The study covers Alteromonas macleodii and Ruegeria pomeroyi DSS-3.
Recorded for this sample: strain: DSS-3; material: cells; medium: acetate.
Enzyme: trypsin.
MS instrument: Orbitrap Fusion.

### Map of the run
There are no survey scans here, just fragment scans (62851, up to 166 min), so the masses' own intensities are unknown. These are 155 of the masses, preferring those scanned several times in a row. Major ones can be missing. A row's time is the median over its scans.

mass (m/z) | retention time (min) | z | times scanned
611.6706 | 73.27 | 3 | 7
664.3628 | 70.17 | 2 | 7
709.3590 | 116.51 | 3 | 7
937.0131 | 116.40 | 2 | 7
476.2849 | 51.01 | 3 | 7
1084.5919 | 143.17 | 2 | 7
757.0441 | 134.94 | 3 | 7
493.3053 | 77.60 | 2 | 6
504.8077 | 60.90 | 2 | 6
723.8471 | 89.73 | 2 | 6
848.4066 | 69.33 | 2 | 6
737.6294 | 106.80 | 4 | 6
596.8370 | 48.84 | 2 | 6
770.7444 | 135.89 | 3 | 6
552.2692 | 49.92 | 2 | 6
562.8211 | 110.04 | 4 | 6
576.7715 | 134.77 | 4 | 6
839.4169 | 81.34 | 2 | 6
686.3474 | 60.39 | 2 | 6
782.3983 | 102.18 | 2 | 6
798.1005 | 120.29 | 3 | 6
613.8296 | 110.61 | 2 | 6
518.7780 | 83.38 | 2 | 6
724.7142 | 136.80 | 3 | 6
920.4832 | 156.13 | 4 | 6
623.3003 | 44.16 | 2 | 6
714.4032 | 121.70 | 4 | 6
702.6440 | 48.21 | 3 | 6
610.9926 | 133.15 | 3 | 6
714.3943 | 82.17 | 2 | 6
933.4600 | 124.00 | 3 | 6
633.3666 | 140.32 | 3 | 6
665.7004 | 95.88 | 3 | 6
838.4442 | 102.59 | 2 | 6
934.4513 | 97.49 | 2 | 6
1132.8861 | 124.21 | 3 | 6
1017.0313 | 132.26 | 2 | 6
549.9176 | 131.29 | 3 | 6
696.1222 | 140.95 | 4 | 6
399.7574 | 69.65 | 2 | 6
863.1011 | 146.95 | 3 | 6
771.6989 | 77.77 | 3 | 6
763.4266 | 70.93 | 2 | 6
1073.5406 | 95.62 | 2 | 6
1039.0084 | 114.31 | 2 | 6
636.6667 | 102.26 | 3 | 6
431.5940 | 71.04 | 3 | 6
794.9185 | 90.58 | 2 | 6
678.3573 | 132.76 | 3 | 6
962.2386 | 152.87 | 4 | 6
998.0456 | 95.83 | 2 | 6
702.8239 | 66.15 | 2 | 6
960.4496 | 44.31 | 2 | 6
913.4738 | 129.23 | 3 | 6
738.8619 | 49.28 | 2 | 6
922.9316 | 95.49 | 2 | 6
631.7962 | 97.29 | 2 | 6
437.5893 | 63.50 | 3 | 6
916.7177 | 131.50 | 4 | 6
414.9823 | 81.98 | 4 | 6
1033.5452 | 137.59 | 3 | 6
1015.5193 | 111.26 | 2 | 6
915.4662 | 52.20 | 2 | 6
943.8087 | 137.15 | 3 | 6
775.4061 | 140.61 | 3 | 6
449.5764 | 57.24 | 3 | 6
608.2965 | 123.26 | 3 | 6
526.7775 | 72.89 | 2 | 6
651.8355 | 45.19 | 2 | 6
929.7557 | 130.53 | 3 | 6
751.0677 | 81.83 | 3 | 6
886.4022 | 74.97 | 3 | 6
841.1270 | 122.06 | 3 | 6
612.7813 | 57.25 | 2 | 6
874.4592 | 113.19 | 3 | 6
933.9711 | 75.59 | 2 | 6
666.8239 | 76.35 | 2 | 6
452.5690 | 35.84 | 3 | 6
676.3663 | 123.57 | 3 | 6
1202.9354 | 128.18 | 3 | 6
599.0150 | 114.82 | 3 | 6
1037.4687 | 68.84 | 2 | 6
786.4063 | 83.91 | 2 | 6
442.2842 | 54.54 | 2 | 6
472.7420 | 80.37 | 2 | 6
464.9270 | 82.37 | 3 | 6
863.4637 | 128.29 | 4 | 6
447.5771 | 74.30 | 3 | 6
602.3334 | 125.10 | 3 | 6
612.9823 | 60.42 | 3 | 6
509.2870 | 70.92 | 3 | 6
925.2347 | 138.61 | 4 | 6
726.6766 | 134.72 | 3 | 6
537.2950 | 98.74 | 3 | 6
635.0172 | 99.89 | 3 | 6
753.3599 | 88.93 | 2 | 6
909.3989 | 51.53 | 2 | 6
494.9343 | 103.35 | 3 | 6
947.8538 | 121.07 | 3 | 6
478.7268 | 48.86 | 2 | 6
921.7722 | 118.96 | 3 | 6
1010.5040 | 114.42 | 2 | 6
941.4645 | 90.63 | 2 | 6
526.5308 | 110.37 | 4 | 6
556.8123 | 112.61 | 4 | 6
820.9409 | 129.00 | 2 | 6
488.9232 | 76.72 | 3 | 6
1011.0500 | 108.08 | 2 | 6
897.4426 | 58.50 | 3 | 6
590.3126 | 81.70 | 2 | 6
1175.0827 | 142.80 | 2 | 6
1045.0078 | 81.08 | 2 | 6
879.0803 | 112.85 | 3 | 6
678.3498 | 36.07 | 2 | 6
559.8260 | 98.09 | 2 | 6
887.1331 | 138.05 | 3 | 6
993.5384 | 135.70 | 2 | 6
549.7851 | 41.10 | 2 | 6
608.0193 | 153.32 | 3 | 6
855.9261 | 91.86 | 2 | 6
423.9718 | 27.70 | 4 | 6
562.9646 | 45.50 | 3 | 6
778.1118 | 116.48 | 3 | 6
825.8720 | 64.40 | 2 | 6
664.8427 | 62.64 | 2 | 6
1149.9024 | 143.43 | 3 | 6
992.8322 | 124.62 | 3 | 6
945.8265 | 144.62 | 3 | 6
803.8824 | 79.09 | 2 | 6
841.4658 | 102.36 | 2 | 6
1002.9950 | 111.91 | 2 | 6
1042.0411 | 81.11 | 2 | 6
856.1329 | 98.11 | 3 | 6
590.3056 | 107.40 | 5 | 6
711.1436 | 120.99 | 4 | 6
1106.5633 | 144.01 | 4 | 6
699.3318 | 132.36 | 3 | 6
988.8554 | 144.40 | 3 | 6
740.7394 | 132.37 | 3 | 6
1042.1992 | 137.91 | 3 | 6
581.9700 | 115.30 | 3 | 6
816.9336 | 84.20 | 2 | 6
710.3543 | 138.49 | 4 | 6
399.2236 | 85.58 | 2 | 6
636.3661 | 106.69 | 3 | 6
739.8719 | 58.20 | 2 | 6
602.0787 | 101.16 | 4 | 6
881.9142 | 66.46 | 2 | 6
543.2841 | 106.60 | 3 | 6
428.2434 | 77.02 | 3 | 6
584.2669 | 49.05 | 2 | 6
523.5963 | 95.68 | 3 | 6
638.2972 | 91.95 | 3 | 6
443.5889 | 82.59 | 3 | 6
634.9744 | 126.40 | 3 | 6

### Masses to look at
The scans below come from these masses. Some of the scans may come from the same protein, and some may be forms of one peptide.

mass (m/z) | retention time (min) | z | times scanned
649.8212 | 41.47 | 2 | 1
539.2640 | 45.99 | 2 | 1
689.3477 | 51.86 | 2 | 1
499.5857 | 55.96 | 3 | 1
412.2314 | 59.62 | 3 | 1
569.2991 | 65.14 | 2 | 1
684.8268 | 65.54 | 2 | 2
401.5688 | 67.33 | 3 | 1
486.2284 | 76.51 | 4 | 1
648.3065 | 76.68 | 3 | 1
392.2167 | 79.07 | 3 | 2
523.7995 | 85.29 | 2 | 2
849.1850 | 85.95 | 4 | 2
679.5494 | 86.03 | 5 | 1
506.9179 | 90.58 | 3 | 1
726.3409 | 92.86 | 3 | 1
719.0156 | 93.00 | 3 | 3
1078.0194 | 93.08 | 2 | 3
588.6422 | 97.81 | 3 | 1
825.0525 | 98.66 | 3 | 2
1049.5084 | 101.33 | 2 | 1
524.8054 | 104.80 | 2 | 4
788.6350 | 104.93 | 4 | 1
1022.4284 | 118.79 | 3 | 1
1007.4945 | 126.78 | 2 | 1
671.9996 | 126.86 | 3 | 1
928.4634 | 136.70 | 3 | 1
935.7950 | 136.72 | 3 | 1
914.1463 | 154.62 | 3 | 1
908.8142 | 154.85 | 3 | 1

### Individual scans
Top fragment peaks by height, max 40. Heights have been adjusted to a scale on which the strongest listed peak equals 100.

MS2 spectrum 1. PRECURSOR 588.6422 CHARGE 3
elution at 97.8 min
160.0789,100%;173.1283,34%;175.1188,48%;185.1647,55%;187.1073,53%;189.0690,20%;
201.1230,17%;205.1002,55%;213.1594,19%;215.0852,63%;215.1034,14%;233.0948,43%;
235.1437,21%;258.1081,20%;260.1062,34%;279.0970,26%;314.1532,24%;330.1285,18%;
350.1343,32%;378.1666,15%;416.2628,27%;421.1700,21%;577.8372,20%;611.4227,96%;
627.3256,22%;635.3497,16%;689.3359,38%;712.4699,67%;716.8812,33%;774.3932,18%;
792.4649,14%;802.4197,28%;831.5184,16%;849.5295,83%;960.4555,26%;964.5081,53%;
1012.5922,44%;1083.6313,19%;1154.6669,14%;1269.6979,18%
Best hit: MTVYDAAYHTPLIIR
Certainty: near certain
Peak labels: y1 at 175.1188 | y5 at 611.4227 | y6 at 712.4699 | y7 at 849.5295 | y8 at 1012.5922 | y9 at 1083.6313 | y10 at 1154.6669 | y10++ at 577.8372 | y11 at 1269.6979 | y11++ at 635.3497 | y12++ at 716.8812 | b2 at 233.0948 | y7-H2O at 831.5184 | y7-H2O++ at 416.2628 | b2-H2O at 215.0852 | b3-H2O at 314.1532 | a2 at 205.1002 | internal TV-CO at 173.1283 | internal TV at 201.1230 | internal DAA at 258.1081 | internal YD at 279.0970 | internal YDA at 350.1343 | internal VYD at 378.1666 | internal YDAA at 421.1700

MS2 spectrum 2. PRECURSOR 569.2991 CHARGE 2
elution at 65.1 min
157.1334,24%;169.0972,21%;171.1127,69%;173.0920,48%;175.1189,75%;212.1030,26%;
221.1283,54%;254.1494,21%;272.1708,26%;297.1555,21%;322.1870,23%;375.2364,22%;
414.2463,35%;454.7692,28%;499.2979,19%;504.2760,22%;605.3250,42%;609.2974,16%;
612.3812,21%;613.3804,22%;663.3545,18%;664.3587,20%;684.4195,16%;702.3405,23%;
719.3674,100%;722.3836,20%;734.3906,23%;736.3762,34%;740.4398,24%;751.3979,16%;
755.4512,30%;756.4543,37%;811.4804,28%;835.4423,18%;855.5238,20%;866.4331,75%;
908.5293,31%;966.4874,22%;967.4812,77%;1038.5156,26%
Best hit: VATFNTELSR
Certainty: near certain
Peak labels: y1 at 175.1189 | y3 at 375.2364 | y4 at 504.2760 | y5 at 605.3250 | y6 at 719.3674 | y7 at 866.4331 | y8 at 967.4812 | y9 at 1038.5156 | b2 at 171.1127 | y6-NH3 at 702.3405 | b3-H2O at 254.1494 | internal AT at 173.0920
Further peaks fit a co-eluting peptide: ASAPAQINIPR (2+), giving y2 at 272.1708 | y4 at 499.2979 | y5 at 612.3812 | y6 at 740.4398 | y7 at 811.4804 | y8 at 908.5293

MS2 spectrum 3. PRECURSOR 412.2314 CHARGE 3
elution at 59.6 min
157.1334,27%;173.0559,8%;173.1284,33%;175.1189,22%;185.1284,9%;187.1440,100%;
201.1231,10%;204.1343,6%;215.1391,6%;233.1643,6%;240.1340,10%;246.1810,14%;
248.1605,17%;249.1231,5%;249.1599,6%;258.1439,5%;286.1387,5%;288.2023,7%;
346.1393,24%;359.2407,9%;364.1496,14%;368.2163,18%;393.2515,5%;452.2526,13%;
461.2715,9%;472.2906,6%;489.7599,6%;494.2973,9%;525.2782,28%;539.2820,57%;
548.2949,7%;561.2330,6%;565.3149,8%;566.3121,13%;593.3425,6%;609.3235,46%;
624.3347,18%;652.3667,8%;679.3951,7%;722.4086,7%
Best hit: ALAQDAVSFRR selected as M+1
Certainty: near certain
Peak labels: y1 at 175.1189 | y4 at 565.3149 | y6++ at 368.2163 | y8++ at 489.7599 | y9++ at 525.2782 | b2 at 185.1284 | y4-NH3 at 548.2949 | a2 at 157.1334 | internal AVS-H2O at 240.1340 | internal AVS at 258.1439 | internal DAV at 286.1387

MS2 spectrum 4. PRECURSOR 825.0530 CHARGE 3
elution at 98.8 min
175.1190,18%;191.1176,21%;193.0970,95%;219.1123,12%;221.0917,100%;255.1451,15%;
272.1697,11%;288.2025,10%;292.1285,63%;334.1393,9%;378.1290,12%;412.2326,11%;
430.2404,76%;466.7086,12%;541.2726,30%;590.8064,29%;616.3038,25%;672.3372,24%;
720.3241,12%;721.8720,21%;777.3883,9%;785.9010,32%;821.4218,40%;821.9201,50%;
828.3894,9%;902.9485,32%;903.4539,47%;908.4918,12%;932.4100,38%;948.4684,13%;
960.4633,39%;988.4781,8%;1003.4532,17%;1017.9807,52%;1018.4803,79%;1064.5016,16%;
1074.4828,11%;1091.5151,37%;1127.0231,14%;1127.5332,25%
Best hit: GYAFDDYAQVYVPRPDADGTPR
Certainty: near certain
Peak labels: y1 at 175.1190 | y2 at 272.1697 | y4 at 430.2404 | y6 at 616.3038 | y8 at 828.3894 | y10++ at 541.2726 | y11++ at 590.8064 | y12++ at 672.3372 | y13++ at 721.8720 | y14++ at 785.9010 | y15++ at 821.4218 | y16++ at 902.9485 | y17++ at 960.4633 | y18++ at 1017.9807 | y19++ at 1091.5151 | y20++ at 1127.0231 | b2 at 221.0917 | b3 at 292.1285 | y2-NH3 at 255.1451 | y4-H2O at 412.2326 | y10-NH3 at 1064.5016 | y14-NH3++ at 777.3883 | a2 at 193.0970 | internal AF-CO at 191.1176 | internal AF at 219.1123 | internal AFD at 334.1393 | internal FDD at 378.1290 | y15++ isotope at 821.9201 | y16++ isotope at 903.4539 | y18++ isotope at 1018.4803 | y20++ isotope at 1127.5332

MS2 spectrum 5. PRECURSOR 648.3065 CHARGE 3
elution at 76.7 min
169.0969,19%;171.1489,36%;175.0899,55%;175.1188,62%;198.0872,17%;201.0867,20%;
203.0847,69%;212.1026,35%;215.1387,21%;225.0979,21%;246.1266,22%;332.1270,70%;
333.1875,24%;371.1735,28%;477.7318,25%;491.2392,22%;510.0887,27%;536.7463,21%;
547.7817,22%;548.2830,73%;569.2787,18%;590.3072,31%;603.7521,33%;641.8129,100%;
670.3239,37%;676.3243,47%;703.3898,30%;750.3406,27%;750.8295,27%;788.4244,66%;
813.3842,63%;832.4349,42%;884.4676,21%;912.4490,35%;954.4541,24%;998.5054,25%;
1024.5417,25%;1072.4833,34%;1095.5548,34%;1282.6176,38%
Best hit: NMDHTLSLC(cam)SITHEGAR selected as M+1
Certainty: toss-up
Peak labels: y1 at 175.1188 | y5 at 569.2787 | y6 at 670.3239

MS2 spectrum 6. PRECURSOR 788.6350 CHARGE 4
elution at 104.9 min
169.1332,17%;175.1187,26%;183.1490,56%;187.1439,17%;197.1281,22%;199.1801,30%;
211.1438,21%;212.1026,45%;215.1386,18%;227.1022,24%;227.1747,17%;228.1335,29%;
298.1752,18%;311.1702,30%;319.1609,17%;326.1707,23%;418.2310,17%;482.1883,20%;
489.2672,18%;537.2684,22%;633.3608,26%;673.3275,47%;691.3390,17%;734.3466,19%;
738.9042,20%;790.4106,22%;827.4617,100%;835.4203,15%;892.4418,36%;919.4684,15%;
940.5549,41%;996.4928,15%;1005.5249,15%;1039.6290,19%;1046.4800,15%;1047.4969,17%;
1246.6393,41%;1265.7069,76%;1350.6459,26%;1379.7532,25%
Best hit: none found
Seems to contain ions of: VPNPEVLPLIEAER (2+), giving y1 at 175.1187 | b2 at 197.1281 | b3 at 311.1702 | b5 at 537.2684 | y7 at 827.4617 | y11 at 1265.7069 | y12 at 1379.7532

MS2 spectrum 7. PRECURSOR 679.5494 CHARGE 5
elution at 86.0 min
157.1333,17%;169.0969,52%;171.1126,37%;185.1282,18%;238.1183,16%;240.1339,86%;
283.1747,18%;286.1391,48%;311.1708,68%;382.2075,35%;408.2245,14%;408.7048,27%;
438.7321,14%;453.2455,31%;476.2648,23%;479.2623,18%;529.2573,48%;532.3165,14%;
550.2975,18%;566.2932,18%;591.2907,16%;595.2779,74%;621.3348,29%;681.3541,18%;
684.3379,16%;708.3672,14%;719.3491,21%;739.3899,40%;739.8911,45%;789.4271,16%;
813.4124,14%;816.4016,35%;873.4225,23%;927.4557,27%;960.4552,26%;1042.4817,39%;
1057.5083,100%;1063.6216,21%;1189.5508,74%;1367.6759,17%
Best hit: ADVIGATAPAAAPASAAPAPAAAAAPAAAPSGPGADMVAR
Certainty: toss-up
Peak labels: y4 at 476.2648 | y5 at 591.2907 | y7 at 719.3491 | y8 at 816.4016 | y8++ at 408.7048 | y9 at 873.4225 | y10 at 960.4552 | y11 at 1057.5083 | y11++ at 529.2573 | y15 at 1367.6759 | y15++ at 684.3379 | b3 at 286.1391 | b8-H2O at 681.3541 | internal APA at 240.1339 | internal APAA at 311.1708 | internal PAAAA at 382.2075 | internal PAAAP at 408.2245 | internal PAAAAA at 453.2455 | internal PAAAPA at 479.2623
Further peaks fit a co-eluting peptide: AVFDNFEDFKK (2+), giving b2 at 171.1126 | y6 at 813.4124 | y7 at 927.4557 | y8 at 1042.4817 | y9 at 1189.5508

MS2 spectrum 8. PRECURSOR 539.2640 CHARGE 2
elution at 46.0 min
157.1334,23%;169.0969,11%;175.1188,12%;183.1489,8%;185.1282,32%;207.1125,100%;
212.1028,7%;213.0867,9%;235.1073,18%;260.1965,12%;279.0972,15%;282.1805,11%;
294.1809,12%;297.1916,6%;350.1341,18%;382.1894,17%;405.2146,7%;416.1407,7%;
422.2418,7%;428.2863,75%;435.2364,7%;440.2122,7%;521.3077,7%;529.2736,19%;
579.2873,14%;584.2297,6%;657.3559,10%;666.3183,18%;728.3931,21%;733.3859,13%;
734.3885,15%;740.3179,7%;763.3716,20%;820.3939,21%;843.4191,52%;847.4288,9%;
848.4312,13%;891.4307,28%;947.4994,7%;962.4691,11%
Best hit: AYDANDPALK
Certainty: near certain
Peak labels: y2 at 260.1965 | y4 at 428.2863 | y6 at 657.3559 | y7 at 728.3931 | y8 at 843.4191 | b2 at 235.1073 | b3 at 350.1341 | a2 at 207.1125 | internal AL-CO at 157.1334 | internal PA at 169.0969 | internal AL at 185.1282 | internal DP at 213.0867 | internal YD at 279.0972 | internal PAL at 282.1805 | internal DAND at 416.1407
Further peaks fit a co-eluting peptide: KVNPDVQFK (2+), giving y2 at 294.1809 | y3 at 422.2418 | y4 at 521.3077 | y6 at 733.3859 | y7 at 847.4288

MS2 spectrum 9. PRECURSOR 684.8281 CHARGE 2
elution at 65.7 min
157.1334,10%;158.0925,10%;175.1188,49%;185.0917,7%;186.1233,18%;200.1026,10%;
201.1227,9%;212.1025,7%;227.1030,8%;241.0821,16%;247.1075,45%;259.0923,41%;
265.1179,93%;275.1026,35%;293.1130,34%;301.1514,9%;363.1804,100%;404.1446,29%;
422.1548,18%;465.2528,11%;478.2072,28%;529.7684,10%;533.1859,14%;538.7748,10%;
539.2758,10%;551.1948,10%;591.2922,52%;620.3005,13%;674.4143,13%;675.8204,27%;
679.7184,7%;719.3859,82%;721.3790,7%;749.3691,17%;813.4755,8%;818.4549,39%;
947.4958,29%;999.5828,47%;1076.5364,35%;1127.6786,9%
Best hit: EYEEVKLDGMR
Certainty: near certain
Peak labels: y1 at 175.1188 | y3 at 363.1804 | y4 at 478.2072 | y5 at 591.2922 | y6 at 719.3859 | y7 at 818.4549 | y8 at 947.4958 | y9 at 1076.5364 | y9++ at 538.7748 | y10++ at 620.3005 | b2 at 293.1130 | b3 at 422.1548 | b4 at 551.1948 | y1-NH3 at 158.0925 | y9-H2O++ at 529.7684 | b2-H2O at 275.1026 | b3-H2O at 404.1446 | b4-H2O at 533.1859 | a2 at 265.1179 | prec-H2O++ at 675.8204 | internal EE-H2O at 241.0821 | internal EE at 259.0923 | y9++ isotope at 539.2758

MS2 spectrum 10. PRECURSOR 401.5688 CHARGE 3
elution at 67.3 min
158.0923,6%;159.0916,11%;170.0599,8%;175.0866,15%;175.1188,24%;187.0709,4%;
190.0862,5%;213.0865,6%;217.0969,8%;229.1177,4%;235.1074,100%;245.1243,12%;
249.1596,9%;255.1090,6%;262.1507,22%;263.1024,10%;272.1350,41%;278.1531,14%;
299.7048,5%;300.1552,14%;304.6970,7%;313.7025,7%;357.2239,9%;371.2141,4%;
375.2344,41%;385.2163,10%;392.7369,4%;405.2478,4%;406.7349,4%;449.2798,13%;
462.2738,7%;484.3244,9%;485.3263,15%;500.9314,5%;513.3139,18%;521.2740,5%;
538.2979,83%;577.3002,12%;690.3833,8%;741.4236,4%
Best hit: RDIKLDALMK
Certainty: near certain
Peak labels: y2 at 278.1531 | y4 at 462.2738 | y5 at 577.3002 | y6 at 690.3833 | b2 at 272.1350 | b3 at 385.2163 | b4 at 513.3139 | b5++ at 313.7025 | b6 at 741.4236 | b6++ at 371.2141 | b7++ at 406.7349 | b2-NH3 at 255.1090 | b5-H2O++ at 304.6970 | a3 at 357.2239 | internal LDA at 300.1552

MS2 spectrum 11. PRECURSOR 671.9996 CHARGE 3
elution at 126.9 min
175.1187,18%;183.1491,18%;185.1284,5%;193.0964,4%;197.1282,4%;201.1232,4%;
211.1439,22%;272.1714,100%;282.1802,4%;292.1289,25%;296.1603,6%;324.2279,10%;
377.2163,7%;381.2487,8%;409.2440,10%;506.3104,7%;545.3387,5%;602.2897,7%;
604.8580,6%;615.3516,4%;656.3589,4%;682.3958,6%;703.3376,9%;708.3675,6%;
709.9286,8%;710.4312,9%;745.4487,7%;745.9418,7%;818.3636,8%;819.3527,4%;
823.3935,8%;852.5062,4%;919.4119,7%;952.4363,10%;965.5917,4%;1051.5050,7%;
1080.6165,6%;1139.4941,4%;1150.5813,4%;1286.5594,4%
Best hit: AGYLPLLFGYTDTSQDPR
Certainty: near certain
Peak labels: y1 at 175.1187 | y2 at 272.1714 | y5 at 602.2897 | y6 at 703.3376 | y7 at 818.3636 | y8 at 919.4119 | y10 at 1139.4941 | y11 at 1286.5594 | b3 at 292.1289 | b6 at 615.3516 | internal LP-CO at 183.1491 | internal LP at 211.1439 | internal LPL at 324.2279
Further peaks fit a co-eluting peptide: IAESALAPLVVEDSDAFLR (3+), giving b2 at 185.1284 | y4 at 506.3104 | b7 at 656.3589 | y6 at 708.3675 | y7 at 823.3935 | y8 at 952.4363 | y9 at 1051.5050

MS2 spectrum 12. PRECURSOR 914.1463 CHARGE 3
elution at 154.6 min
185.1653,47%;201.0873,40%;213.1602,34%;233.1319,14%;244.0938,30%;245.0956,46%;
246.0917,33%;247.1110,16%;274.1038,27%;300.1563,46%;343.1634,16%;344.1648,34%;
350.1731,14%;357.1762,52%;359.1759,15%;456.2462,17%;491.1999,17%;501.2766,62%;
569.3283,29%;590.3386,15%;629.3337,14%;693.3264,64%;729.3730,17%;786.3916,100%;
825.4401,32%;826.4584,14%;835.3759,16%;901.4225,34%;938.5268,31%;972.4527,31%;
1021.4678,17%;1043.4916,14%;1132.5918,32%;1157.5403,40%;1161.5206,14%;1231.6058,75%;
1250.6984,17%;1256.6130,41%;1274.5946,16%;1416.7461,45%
Best hit: VIDGALGAQLLQAIVDNLENPM(ox)VM(ox)LA
Certainty: very likely
Peak labels: y3 at 350.1731 | y6 at 693.3264 | b2 at 213.1602 | b5 at 456.2462 | b6 at 569.3283 | b9 at 825.4401 | b10 at 938.5268 | b13 at 1250.6984 | y6-CH4SO at 629.3337 | a2 at 185.1653 | internal DGA at 244.0938 | internal PM(ox)V at 344.1648 | internal NLE at 357.1762 | internal PM(ox)VM(ox) at 491.1999

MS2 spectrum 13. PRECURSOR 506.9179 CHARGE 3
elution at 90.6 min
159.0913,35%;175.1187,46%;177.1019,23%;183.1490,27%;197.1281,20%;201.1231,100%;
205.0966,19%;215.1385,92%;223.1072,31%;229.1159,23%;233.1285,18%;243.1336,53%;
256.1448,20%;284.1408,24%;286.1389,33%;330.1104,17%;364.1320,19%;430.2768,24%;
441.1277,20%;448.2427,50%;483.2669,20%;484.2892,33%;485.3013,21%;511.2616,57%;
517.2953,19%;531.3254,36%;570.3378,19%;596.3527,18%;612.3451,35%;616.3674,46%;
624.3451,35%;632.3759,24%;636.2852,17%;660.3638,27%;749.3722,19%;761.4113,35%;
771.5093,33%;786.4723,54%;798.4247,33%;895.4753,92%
Best hit: LEMSYPWQSHLK
Certainty: very likely
Peak labels: y4 at 484.2892 | y5 at 612.3451 | y6 at 798.4247 | y7 at 895.4753 | y7++ at 448.2427 | b2 at 243.1336 | a2 at 215.1385 | internal PWQSH at 636.2852 | internal PWQSHL at 749.3722 | imm(W) at 159.0913
Further peaks fit a co-eluting peptide: DLGIVLDAAK (2+), giving b2 at 229.1159 | b3 at 286.1389 | y5 at 517.2953 | y6 at 616.3674 | y8 at 786.4723

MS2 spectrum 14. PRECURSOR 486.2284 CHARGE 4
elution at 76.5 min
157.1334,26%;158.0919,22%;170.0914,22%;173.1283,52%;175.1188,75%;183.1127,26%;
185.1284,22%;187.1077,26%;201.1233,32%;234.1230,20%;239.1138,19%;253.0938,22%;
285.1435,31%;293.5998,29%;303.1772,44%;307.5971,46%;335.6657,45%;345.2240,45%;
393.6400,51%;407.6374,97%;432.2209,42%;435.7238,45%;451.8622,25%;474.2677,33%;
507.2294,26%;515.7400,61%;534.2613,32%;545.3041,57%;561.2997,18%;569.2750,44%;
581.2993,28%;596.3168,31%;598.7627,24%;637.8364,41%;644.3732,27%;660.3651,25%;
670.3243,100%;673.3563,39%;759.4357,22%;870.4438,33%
Best hit: NMDHTLSLC(cam)SITHEGAR
Certainty: very likely
Peak labels: y1 at 175.1188 | y3 at 303.1772 | y4 at 432.2209 | y5 at 569.2750 | y5++ at 285.1435 | y6 at 670.3243 | y6++ at 335.6657 | y8 at 870.4438 | y8++ at 435.7238 | y9++ at 515.7400 | y1-NH3 at 158.0919 | y9-NH3++ at 507.2294

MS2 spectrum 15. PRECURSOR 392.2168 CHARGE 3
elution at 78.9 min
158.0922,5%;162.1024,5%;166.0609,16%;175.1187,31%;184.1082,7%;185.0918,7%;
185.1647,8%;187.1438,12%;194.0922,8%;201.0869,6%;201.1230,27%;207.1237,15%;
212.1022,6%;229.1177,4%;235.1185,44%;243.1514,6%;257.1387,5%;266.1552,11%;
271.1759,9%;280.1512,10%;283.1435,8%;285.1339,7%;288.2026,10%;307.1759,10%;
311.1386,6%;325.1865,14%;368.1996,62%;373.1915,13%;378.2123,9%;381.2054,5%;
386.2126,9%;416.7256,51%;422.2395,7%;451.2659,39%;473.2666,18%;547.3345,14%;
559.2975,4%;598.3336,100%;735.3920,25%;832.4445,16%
Best hit: QTIPHFYLR
Certainty: near certain
Peak labels: y1 at 175.1187 | y2 at 288.2026 | y3 at 451.2659 | y4 at 598.3336 | y5 at 735.3920 | y5++ at 368.1996 | y6 at 832.4445 | y6++ at 416.7256 | y7++ at 473.2666 | y1-NH3 at 158.0922 | y2-NH3 at 271.1759 | b2-H2O at 212.1022 | b3-H2O at 325.1865 | b4-H2O at 422.2395 | b5-H2O at 559.2975 | b5-H2O++ at 280.1512 | prec-H2O+++ at 386.2126 | internal PH-CO at 207.1237 | internal PH at 235.1185 | internal HF-CO at 257.1387 | internal FY-CO at 283.1435 | internal HF at 285.1339 | internal FY at 311.1386

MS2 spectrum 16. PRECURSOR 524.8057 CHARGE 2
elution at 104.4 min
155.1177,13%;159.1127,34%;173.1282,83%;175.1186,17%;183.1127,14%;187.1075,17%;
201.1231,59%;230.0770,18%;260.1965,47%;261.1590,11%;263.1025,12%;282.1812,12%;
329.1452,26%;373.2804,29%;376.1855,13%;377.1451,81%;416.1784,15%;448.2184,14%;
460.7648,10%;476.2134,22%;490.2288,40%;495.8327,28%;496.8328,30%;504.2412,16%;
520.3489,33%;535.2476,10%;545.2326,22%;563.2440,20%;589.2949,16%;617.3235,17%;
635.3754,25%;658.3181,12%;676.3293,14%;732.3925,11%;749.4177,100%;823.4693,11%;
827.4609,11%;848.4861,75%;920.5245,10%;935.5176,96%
Best hit: LSVNDFIIK
Certainty: near certain
Peak labels: y2 at 260.1965 | y3 at 373.2804 | y4 at 520.3489 | y5 at 635.3754 | y6 at 749.4177 | y7 at 848.4861 | y8 at 935.5176 | b2 at 201.1231 | b6 at 676.3293 | y6-NH3 at 732.3925 | b2-H2O at 183.1127 | b3-H2O at 282.1812 | b6-H2O at 658.3181 | a2 at 173.1282 | internal SV-CO at 159.1127 | internal SV at 187.1075 | internal ND at 230.0770 | internal FI at 261.1590 | internal DF at 263.1025 | internal VND at 329.1452 | internal DFI at 376.1855 | internal NDF at 377.1451 | internal SVND at 416.1784 | internal VNDF at 476.2134 | internal NDFI at 490.2288

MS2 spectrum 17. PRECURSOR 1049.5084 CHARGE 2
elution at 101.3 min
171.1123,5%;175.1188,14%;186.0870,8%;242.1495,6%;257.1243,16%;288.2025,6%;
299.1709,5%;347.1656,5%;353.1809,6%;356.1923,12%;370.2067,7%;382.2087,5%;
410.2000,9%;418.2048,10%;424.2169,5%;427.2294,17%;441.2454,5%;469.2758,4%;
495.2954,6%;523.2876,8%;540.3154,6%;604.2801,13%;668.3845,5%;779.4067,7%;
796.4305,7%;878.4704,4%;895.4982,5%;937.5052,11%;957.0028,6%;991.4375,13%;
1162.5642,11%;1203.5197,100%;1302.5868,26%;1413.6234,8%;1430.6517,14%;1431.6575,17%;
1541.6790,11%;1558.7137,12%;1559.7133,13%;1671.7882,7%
Best hit: AVANALQQVPDCNAVWAGDR
Certainty: near certain
Peak labels: y1 at 175.1188 | y3 at 347.1656 | y4 at 418.2048 | y5 at 604.2801 | y9 at 991.4375 | y11 at 1203.5197 | y12 at 1302.5868 | y13 at 1430.6517 | y14 at 1558.7137 | y15 at 1671.7882 | b2 at 171.1123 | b3 at 242.1495 | b4 at 356.1923 | b5 at 427.2294 | b6 at 540.3154 | b8 at 796.4305 | b9 at 895.4982 | y13-NH3 at 1413.6234 | y14-NH3 at 1541.6790 | b5-NH3 at 410.2000 | b6-NH3 at 523.2876 | b8-NH3 at 779.4067 | b9-NH3 at 878.4704 | internal AN at 186.0870 | internal QQ at 257.1243 | internal NAL at 299.1709 | internal LQQ at 370.2067 | internal ALQQ at 441.2454 | internal LQQV at 469.2758 | y13 isotope at 1431.6575 | y14 isotope at 1559.7133

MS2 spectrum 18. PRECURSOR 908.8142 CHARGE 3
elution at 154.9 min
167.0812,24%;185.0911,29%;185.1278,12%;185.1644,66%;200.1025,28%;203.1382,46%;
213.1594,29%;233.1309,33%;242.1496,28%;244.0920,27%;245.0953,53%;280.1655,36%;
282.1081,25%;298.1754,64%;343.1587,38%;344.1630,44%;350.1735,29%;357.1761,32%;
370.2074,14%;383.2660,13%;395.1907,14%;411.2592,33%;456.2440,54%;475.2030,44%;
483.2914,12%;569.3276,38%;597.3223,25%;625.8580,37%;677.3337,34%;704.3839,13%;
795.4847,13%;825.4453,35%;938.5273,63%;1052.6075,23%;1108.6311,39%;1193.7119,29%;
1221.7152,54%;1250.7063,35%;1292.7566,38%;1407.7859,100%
Compared with scan 12, the neutral mass is about 16.00 Da lighter. Shared peaks include that scan's b2, b5, b6, b9, b10, b13 and y3. Moved by the same mass: scan 12's y6 to 677.3337.
Best hit: VIDGALGAQLLQAIVDNLENPMVM(ox)LA
Certainty: likely
Other contenders: VIDGALGAQLLQAIVDNLENPM(ox)VMLA - long shot
Peak labels, assuming the first: y2 at 203.1382 | y3 at 350.1735 | y6 at 677.3337 | b2 at 213.1594 | b5 at 456.2440 | b6 at 569.3276 | b9 at 825.4453 | b10 at 938.5273 | b13 at 1250.7063 | y2-H2O at 185.1278 | a2 at 185.1644 | internal GAL at 242.1496 | internal DGA at 244.0920 | internal DNL at 343.1587 | internal NLE at 357.1761 | internal LGAQ at 370.2074 | internal PMVM(ox) at 475.2030 | internal QLLQ at 483.2914

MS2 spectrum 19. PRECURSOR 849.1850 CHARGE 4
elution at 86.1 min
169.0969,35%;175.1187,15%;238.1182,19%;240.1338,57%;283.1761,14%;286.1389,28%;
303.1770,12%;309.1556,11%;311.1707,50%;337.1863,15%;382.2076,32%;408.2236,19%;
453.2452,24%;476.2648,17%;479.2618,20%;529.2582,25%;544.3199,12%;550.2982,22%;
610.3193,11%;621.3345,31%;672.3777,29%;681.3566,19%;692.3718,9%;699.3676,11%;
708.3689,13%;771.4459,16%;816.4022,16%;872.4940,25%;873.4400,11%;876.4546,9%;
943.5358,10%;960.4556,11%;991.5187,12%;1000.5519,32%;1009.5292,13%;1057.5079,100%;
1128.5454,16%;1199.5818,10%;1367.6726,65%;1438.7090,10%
Best hit: ADVIGATAPAAAPASAAPAPAAAAAPAAAPSGPGADMVAR
Certainty: very likely
Peak labels: y1 at 175.1187 | y4 at 476.2648 | y8 at 816.4022 | y10 at 960.4556 | y11 at 1057.5079 | y11++ at 529.2582 | y12 at 1128.5454 | y13 at 1199.5818 | y15 at 1367.6726 | y16 at 1438.7090 | b3 at 286.1389 | b8 at 699.3676 | b12 at 1009.5292 | b7-H2O at 610.3193 | b8-H2O at 681.3566 | b12-H2O at 991.5187 | internal AP at 169.0969 | internal APA at 240.1338 | internal APAA at 311.1707 | internal APAP at 337.1863 | internal PAAAA at 382.2076 | internal PAAAP at 408.2236 | internal PAAAAA at 453.2452 | internal PAAAPA at 479.2618
Further peaks fit a co-eluting peptide: ASTQSEAEYVSDGGYGATVQQLQR (3+), giving y2 at 303.1770 | y4 at 544.3199 | y5 at 672.3777 | y6 at 771.4459 | y7 at 872.4940 | y8 at 943.5358 | y9 at 1000.5519

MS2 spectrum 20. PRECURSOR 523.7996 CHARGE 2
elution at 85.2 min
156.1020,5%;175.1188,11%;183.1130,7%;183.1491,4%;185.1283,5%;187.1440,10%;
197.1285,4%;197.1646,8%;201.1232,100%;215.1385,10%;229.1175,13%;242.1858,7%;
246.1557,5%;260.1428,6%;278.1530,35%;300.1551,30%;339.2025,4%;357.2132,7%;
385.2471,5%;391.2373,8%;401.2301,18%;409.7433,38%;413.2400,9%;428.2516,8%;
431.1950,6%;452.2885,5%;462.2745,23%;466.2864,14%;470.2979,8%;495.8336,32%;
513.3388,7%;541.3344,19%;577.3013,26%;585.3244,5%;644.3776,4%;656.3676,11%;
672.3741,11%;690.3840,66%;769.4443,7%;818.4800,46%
Relative to scan 10, this peptide measures about 156.10 Da lighter. The peaks in common include that scan's y2, y4, y5 and y6. Moved by the same mass: that scan's b3 to 229.1175 (b2 here), b4 to 357.2132 (b3 here), b6 to 585.3244 (b5 here).
Best hit: DIKLDALMK
Certainty: near certain
Peak labels: y2 at 278.1530 | y3 at 391.2373 | y4 at 462.2745 | y5 at 577.3013 | y6 at 690.3840 | y7 at 818.4800 | y7++ at 409.7433 | y8++ at 466.2864 | b2 at 229.1175 | b3 at 357.2132 | b4 at 470.2979 | b5 at 585.3244 | b6 at 656.3676 | b7 at 769.4443 | y2-H2O at 260.1428 | y6-H2O at 672.3741 | y7-NH3++ at 401.2301 | b3-H2O at 339.2025 | b4-H2O at 452.2885 | a2 at 201.1232 | internal AL at 185.1283 | internal IK at 242.1858 | internal LDA at 300.1551 | internal LDAL at 413.2400 | internal KLDA at 428.2516 | internal DALM at 431.1950

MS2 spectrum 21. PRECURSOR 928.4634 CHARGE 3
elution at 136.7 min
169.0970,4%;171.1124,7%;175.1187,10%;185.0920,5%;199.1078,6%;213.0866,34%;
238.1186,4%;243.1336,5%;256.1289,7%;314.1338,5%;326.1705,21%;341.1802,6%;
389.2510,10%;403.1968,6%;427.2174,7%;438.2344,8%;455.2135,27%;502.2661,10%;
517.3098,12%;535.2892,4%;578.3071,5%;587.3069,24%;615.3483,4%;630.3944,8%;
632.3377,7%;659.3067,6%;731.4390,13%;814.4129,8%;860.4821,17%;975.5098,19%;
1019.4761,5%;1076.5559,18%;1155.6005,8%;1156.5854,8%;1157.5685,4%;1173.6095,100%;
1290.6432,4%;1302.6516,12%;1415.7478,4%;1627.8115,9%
Best hit: YSSPASFVLGFPDLEPTDETIQTLR
Certainty: near certain
Peak labels: y1 at 175.1187 | y3 at 389.2510 | y4 at 517.3098 | y5 at 630.3944 | y6 at 731.4390 | y7 at 860.4821 | y8 at 975.5098 | y9 at 1076.5559 | y10 at 1173.6095 | y10++ at 587.3069 | y11 at 1302.6516 | y12 at 1415.7478 | y14 at 1627.8115 | y14++ at 814.4129 | y10-H2O at 1155.6005 | y10-H2O++ at 578.3071 | internal PA at 169.0970 | internal LG at 171.1124 | internal SP at 185.0920 | internal PT at 199.1078 | internal PD at 213.0866 | internal SPA-H2O at 238.1186 | internal LE at 243.1336 | internal SPA at 256.1289 | internal PTD at 314.1338 | internal PDL at 326.1705 | internal PASF at 403.1968 | internal PDLE at 455.2135 | internal PASFV at 502.2661 | internal PASFVL at 615.3483

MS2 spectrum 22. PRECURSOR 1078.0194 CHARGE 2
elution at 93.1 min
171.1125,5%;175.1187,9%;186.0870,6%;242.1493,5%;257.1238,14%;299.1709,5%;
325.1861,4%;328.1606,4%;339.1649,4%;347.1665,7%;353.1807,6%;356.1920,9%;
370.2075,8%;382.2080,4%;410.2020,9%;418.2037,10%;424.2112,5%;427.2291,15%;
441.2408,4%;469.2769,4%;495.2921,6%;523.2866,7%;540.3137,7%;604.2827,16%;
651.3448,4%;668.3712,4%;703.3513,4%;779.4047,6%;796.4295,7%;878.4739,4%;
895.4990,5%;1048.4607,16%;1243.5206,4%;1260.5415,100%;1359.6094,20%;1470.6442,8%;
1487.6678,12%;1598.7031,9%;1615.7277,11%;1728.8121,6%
Compared with scan 17, this peptide measures about 57.02 Da heavier. Shared peaks include that scan's b5, b6, b8, b9, y1, y3, y4 and y5. Shifted by that mass: that scan's y9 to 1048.4607, y11 to 1260.5415, y12 to 1359.6094, y13 to 1487.6678, y14 to 1615.7277.
Best hit: AVANALQQVPDC(cam)NAVWAGDR
Certainty: near certain
Peak labels: y1 at 175.1187 | y3 at 347.1665 | y4 at 418.2037 | y5 at 604.2827 | y6 at 703.3513 | y9 at 1048.4607 | y11 at 1260.5415 | y12 at 1359.6094 | y13 at 1487.6678 | y14 at 1615.7277 | y15 at 1728.8121 | b2 at 171.1125 | b3 at 242.1493 | b4 at 356.1920 | b5 at 427.2291 | b6 at 540.3137 | b7 at 668.3712 | b8 at 796.4295 | b9 at 895.4990 | y11-NH3 at 1243.5206 | y13-NH3 at 1470.6442 | y14-NH3 at 1598.7031 | b4-NH3 at 339.1649 | b5-NH3 at 410.2020 | b6-NH3 at 523.2866 | b7-NH3 at 651.3448 | b8-NH3 at 779.4047 | b9-NH3 at 878.4739 | internal AN at 186.0870 | internal QQ at 257.1238 | internal NAL at 299.1709 | internal QVP at 325.1861 | internal LQQ at 370.2075 | internal LQQV at 469.2769

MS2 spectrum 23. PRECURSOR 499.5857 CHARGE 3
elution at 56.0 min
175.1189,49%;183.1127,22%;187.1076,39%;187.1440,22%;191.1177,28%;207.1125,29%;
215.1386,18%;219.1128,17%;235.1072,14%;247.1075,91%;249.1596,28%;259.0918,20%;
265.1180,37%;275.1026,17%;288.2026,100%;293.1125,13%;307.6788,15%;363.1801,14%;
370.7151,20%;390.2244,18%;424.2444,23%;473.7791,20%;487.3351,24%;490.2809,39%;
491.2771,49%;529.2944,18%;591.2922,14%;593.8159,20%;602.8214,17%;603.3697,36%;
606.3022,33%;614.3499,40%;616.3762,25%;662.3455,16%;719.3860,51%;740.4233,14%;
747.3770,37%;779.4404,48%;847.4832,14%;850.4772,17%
Against scan 9, this peptide measures about 128.09 Da heavier. Shared peaks include scan 9's b2. Moved by the same mass, divided by the ion's charge: scan 9's y3 to 491.2771 (y4 here), y4 to 606.3022 (y5 here), y5 to 719.3860 (y6 here), y6 to 847.4832 (y7 here), y9++ to 602.8214 (y10++ here).
Best hit: EYEEVKLDGMRK
Certainty: near certain
Peak labels: y4 at 491.2771 | y5 at 606.3022 | y6 at 719.3860 | y7 at 847.4832 | y7++ at 424.2444 | y8++ at 473.7791 | y10++ at 602.8214 | b2 at 293.1125 | y9-H2O++ at 529.2944 | y10-H2O++ at 593.8159 | b2-H2O at 275.1026 | a2 at 265.1180

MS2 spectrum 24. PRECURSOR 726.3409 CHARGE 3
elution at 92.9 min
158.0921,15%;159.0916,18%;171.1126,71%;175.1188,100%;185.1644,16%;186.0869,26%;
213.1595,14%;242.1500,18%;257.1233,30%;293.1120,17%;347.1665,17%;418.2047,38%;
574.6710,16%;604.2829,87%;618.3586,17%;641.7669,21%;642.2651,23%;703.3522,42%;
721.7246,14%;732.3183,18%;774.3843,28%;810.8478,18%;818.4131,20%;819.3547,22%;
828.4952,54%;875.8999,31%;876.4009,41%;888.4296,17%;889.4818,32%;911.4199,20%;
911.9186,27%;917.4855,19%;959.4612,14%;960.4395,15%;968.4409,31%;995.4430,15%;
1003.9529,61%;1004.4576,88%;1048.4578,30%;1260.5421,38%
Best hit: no peptide assigned

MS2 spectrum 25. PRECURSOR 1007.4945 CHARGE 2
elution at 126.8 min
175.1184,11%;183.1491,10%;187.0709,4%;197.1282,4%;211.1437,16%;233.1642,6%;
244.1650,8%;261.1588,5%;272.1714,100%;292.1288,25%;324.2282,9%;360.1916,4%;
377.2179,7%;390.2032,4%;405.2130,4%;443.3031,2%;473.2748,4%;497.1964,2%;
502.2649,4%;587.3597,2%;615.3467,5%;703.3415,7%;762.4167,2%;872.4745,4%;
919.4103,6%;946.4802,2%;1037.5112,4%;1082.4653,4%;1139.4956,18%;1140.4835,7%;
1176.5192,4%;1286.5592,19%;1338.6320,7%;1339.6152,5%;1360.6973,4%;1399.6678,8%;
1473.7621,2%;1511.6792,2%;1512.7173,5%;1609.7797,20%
Same neutral mass as scan 11, at another charge and at about the same time. The peaks in common include that scan's b3, b6, y1, y2, y6, y8, y10 and y11.
Best hit: AGYLPLLFGYTDTSQDPR
Certainty: near certain
Peak labels: y1 at 175.1184 | y2 at 272.1714 | y6 at 703.3415 | y8 at 919.4103 | y9 at 1082.4653 | y10 at 1139.4956 | y11 at 1286.5592 | y13 at 1512.7173 | y14 at 1609.7797 | b3 at 292.1288 | b4 at 405.2130 | b5 at 502.2649 | b6 at 615.3467 | a4 at 377.2179 | internal LP-CO at 183.1491 | internal LP at 211.1437 | internal LF-CO at 233.1642 | internal LF at 261.1588 | internal LPL at 324.2282

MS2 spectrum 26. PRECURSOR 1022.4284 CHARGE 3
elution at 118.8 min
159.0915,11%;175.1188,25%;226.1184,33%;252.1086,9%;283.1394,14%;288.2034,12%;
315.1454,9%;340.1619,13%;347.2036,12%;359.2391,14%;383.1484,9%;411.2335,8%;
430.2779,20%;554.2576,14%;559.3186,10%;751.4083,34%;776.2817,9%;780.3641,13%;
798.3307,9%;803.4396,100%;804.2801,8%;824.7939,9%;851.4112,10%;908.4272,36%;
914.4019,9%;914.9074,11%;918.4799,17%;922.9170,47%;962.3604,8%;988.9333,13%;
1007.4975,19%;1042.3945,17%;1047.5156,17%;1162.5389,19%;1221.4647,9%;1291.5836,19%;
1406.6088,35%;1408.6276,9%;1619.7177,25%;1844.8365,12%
Best hit: MDQNTDAWQMPQGGVDEDEDPFEAALR
Certainty: very likely
Peak labels: y1 at 175.1188 | y2 at 288.2034 | y3 at 359.2391 | y4 at 430.2779 | y5 at 559.3186 | y7 at 803.4396 | y9 at 1047.5156 | y10 at 1162.5389 | y11 at 1291.5836 | y12 at 1406.6088 | y15 at 1619.7177 | y17 at 1844.8365 | y17++ at 922.9170 | b7 at 776.2817 | b8 at 962.3604 | b10 at 1221.4647 | y17-NH3++ at 914.4019 | internal PQ at 226.1184 | internal PQG at 283.1394 | internal WQ at 315.1454 | internal PQGG at 340.1619 | internal PQGGVD at 554.2576 | imm(W) at 159.0915 | y17-NH3++ isotope at 914.9074

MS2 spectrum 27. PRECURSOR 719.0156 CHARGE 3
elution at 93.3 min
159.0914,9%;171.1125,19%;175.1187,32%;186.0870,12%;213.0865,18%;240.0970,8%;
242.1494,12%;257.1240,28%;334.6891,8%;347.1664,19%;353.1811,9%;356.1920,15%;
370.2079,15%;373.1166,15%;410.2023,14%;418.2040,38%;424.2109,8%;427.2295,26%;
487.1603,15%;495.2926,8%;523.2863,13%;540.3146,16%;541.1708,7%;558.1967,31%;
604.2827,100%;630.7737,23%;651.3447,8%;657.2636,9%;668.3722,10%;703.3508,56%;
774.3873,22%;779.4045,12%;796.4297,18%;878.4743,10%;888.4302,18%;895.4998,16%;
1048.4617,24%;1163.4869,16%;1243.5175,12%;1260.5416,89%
Same neutral mass as scan 22, in a different charge state and at about the same time. The peaks in common include scan 22's b9, y1, y3, y4, y5, y6, y9 and y11.
Best hit: AVANALQQVPDC(cam)NAVWAGDR
Certainty: near certain
Peak labels: y1 at 175.1187 | y3 at 347.1664 | y4 at 418.2040 | y5 at 604.2827 | y6 at 703.3508 | y7 at 774.3873 | y8 at 888.4302 | y9 at 1048.4617 | y10 at 1163.4869 | y11 at 1260.5416 | y11++ at 630.7737 | b2 at 171.1125 | b3 at 242.1494 | b4 at 356.1920 | b5 at 427.2295 | b6 at 540.3146 | b7 at 668.3722 | b8 at 796.4297 | b9 at 895.4998 | y11-NH3 at 1243.5175 | b5-NH3 at 410.2023 | b6-NH3 at 523.2863 | b7-NH3 at 651.3447 | b8-NH3 at 779.4045 | b9-NH3 at 878.4743 | internal AN at 186.0870 | internal PD at 213.0865 | internal QQ at 257.1240 | internal LQQ at 370.2079 | internal PDC(cam) at 373.1166 | internal PDC(cam)N at 487.1603 | internal PDC(cam)NA at 558.1967 | internal PDC(cam)NAV at 657.2636 | imm(W) at 159.0914

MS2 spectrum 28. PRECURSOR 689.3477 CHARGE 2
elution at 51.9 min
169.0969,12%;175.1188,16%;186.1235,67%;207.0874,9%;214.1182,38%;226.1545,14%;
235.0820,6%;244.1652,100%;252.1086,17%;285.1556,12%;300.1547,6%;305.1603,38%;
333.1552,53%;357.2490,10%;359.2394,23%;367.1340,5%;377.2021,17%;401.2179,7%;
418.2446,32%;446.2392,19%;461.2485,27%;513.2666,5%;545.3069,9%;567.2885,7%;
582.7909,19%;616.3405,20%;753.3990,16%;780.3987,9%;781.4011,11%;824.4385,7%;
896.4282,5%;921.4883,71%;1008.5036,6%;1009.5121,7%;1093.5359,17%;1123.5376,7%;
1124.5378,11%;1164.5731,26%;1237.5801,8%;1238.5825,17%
Best hit: NVAGDPAHAADLAR
Certainty: near certain
Peak labels: y1 at 175.1188 | y3 at 359.2394 | y5 at 545.3069 | y6 at 616.3405 | y7 at 753.3990 | y7++ at 377.2021 | y8 at 824.4385 | y9 at 921.4883 | y9++ at 461.2485 | y11 at 1093.5359 | y12 at 1164.5731 | y12++ at 582.7909 | b2 at 214.1182 | b3 at 285.1556 | a2 at 186.1235 | internal PA at 169.0969 | internal ADL at 300.1547

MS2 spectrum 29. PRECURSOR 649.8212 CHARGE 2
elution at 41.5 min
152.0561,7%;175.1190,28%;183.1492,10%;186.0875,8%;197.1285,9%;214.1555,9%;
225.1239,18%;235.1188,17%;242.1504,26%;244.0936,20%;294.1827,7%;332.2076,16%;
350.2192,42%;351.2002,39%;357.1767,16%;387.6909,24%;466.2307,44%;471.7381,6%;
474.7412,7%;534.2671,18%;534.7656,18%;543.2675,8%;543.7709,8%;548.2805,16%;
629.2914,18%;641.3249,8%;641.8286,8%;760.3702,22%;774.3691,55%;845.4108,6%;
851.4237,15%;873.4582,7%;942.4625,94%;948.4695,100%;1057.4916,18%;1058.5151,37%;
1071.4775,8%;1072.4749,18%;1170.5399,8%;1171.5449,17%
Best hit: LQDPAPESSGAAR
Certainty: near certain
Peak labels: y1 at 175.1190 | y6 at 548.2805 | y8 at 774.3691 | y8++ at 387.6909 | y9 at 845.4108 | y10 at 942.4625 | y10++ at 471.7381 | y11 at 1057.4916 | b2 at 242.1504 | b3 at 357.1767 | b2-NH3 at 225.1239 | a2 at 214.1555

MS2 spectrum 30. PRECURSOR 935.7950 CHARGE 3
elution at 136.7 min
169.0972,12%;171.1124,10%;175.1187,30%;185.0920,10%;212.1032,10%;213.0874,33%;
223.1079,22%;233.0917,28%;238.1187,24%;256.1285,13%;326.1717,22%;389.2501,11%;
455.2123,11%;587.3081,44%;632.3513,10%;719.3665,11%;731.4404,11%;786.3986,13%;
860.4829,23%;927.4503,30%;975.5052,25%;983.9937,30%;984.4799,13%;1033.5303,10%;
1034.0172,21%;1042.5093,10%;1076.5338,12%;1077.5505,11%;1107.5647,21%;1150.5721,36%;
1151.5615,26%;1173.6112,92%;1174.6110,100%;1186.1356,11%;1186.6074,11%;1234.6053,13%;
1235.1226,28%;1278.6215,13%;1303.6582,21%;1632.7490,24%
Against scan 21, the neutral mass is about 21.99 Da heavier. The peaks in common include scan 21's y1, y3, y6, y7, y8, y10 and y10++.
Best hit: YSSPASFVLGFPDLEPTDETIQTLR with a sodium ion in place of a proton (+21.982 Da) (unlocalised)
Certainty: very likely
Peak labels: y1 at 175.1187 | y3 at 389.2501 | y6 at 731.4404 | y7 at 860.4829 | y8 at 975.5052 | y10 at 1173.6112 | y10++ at 587.3081 | y12++ at 719.3665 | y16++ at 927.4503 | y17++ at 983.9937 | y18++ at 1033.5303 | y20++ at 1150.5721 | y22++ at 1234.6053 | b15 at 1632.7490 | b2-H2O at 233.0917 | a2 at 223.1079 | internal PA at 169.0972 | internal LG at 171.1124 | internal SP at 185.0920 | internal PD at 213.0874 | internal SPA-H2O at 238.1187 | internal SPA at 256.1285 | internal PDL at 326.1717 | y10 isotope at 1174.6110

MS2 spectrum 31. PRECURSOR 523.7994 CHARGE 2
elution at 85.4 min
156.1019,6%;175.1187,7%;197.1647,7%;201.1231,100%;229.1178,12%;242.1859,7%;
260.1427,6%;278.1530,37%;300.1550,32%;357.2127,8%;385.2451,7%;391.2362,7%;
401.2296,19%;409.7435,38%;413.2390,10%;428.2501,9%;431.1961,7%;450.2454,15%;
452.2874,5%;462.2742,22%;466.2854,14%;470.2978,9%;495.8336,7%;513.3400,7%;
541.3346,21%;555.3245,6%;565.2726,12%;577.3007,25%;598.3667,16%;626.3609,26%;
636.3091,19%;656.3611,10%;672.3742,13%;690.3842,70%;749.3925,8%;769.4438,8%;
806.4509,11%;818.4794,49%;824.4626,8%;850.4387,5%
The same precursor as scan 20 and at about the same time. The peaks in common include that scan's y2, y3, y4, y5, y6, y7, y7++ and y8++.
Best hit: DIKLDALMK
Certainty: near certain
Peak labels: y2 at 278.1530 | y3 at 391.2362 | y4 at 462.2742 | y5 at 577.3007 | y6 at 690.3842 | y7 at 818.4794 | y7++ at 409.7435 | y8++ at 466.2854 | b2 at 229.1178 | b3 at 357.2127 | b4 at 470.2978 | b6 at 656.3611 | b7 at 769.4438 | y2-H2O at 260.1427 | y6-H2O at 672.3742 | y7-NH3++ at 401.2296 | b4-H2O at 452.2874 | a2 at 201.1231 | internal IK at 242.1859 | internal LDA at 300.1550 | internal LDAL at 413.2390 | internal KLDA at 428.2501 | internal DALM at 431.1961

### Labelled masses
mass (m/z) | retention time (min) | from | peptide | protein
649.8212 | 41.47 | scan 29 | LQDPAPESSGAAR | Endonuclease/exonuclease/phosphatase domain-containing protein (Q5LX09)
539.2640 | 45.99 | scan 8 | AYDANDPALK | Phosphonate monoester hydrolase, putative (Q5LKJ1)
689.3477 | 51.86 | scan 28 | NVAGDPAHAADLAR | Phosphonate monoester hydrolase, putative (Q5LKJ1)
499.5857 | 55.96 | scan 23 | EYEEVKLDGMRK | pdhC
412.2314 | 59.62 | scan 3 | ALAQDAVSFRR selected as M+1 | Phosphonate monoester hydrolase, putative (Q5LKJ1)
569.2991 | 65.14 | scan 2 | VATFNTELSR | Endonuclease/exonuclease/phosphatase domain-containing protein (Q5LX09)
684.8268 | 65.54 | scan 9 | EYEEVKLDGMR | pdhC
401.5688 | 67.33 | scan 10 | RDIKLDALMK | pdhC
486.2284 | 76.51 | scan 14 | NMDHTLSLC(cam)SITHEGAR | Phosphonate monoester hydrolase, putative (Q5LKJ1)
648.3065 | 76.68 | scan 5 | NMDHTLSLC(cam)SITHEGAR selected as M+1 (uncertain) | Phosphonate monoester hydrolase, putative (Q5LKJ1), if the peptide is right
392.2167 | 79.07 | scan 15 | QTIPHFYLR | pdhC
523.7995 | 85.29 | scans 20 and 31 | DIKLDALMK | pdhC
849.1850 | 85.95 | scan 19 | ADVIGATAPAAAPASAAPAPAAAAAPAAAPSGPGADMVAR | pdhC
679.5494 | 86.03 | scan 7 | ADVIGATAPAAAPASAAPAPAAAAAPAAAPSGPGADMVAR (uncertain) | pdhC, if the peptide is right
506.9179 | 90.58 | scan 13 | LEMSYPWQSHLK | Phosphonate monoester hydrolase, putative (Q5LKJ1)
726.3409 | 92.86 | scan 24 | unassigned | -
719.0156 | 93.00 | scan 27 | AVANALQQVPDC(cam)NAVWAGDR | pdhC
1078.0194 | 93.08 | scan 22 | AVANALQQVPDC(cam)NAVWAGDR | pdhC
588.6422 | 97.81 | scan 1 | MTVYDAAYHTPLIIR | Phosphonate monoester hydrolase, putative (Q5LKJ1)
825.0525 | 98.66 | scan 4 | GYAFDDYAQVYVPRPDADGTPR | Phosphonate monoester hydrolase, putative (Q5LKJ1)
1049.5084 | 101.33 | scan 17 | AVANALQQVPDCNAVWAGDR | pdhC
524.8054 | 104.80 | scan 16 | LSVNDFIIK | pdhC
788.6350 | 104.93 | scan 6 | unassigned | -
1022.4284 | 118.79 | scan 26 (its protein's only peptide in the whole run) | MDQNTDAWQMPQGGVDEDEDPFEAALR | rppH (rests on one peptide)
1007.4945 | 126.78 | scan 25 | AGYLPLLFGYTDTSQDPR | Phosphonate monoester hydrolase, putative (Q5LKJ1)
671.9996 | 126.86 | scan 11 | AGYLPLLFGYTDTSQDPR | Phosphonate monoester hydrolase, putative (Q5LKJ1)
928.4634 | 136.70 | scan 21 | YSSPASFVLGFPDLEPTDETIQTLR | Phosphonate monoester hydrolase, putative (Q5LKJ1)
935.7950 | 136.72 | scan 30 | YSSPASFVLGFPDLEPTDETIQTLR + a sodium ion in place of a proton (+21.982 Da) (site open) | Phosphonate monoester hydrolase, putative (Q5LKJ1)
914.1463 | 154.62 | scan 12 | VIDGALGAQLLQAIVDNLENPM(ox)VM(ox)LA | pdhC
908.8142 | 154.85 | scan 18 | VIDGALGAQLLQAIVDNLENPMVM(ox)LA (site uncertain) | pdhC

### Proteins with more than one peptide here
- Scans 1, 3, 4, 8, 11, 13, 14, 21, 25, 28 and 30: 9 peptides of Phosphonate monoester hydrolase, putative (SPOA0390, Q5LKJ1). These scans cover residues 35-45, 92-119, 136-147, 150-171, 257-281, 332-346, 462-475 and 487-503 of its 509 residues. Scan 5 may belong here too.
- Scans 2 and 29: 2 peptides of Endonuclease/exonuclease/phosphatase domain-containing protein (SPO0213, Q5LX09). These scans cover residues 23-32 and 275-287 of its 357 residues.
- Scans 9, 10, 12, 15, 16, 17, 18, 19, 20, 22, 23, 27 and 31: 9 peptides of Acetyltransferase component of pyruvate dehydrogenase complex (pdhC, Q5LR87). These scans cover residues 164-203, 209-220, 231-249, 265-293 and 412-437 of its 437 residues. Scan 7 may belong here too.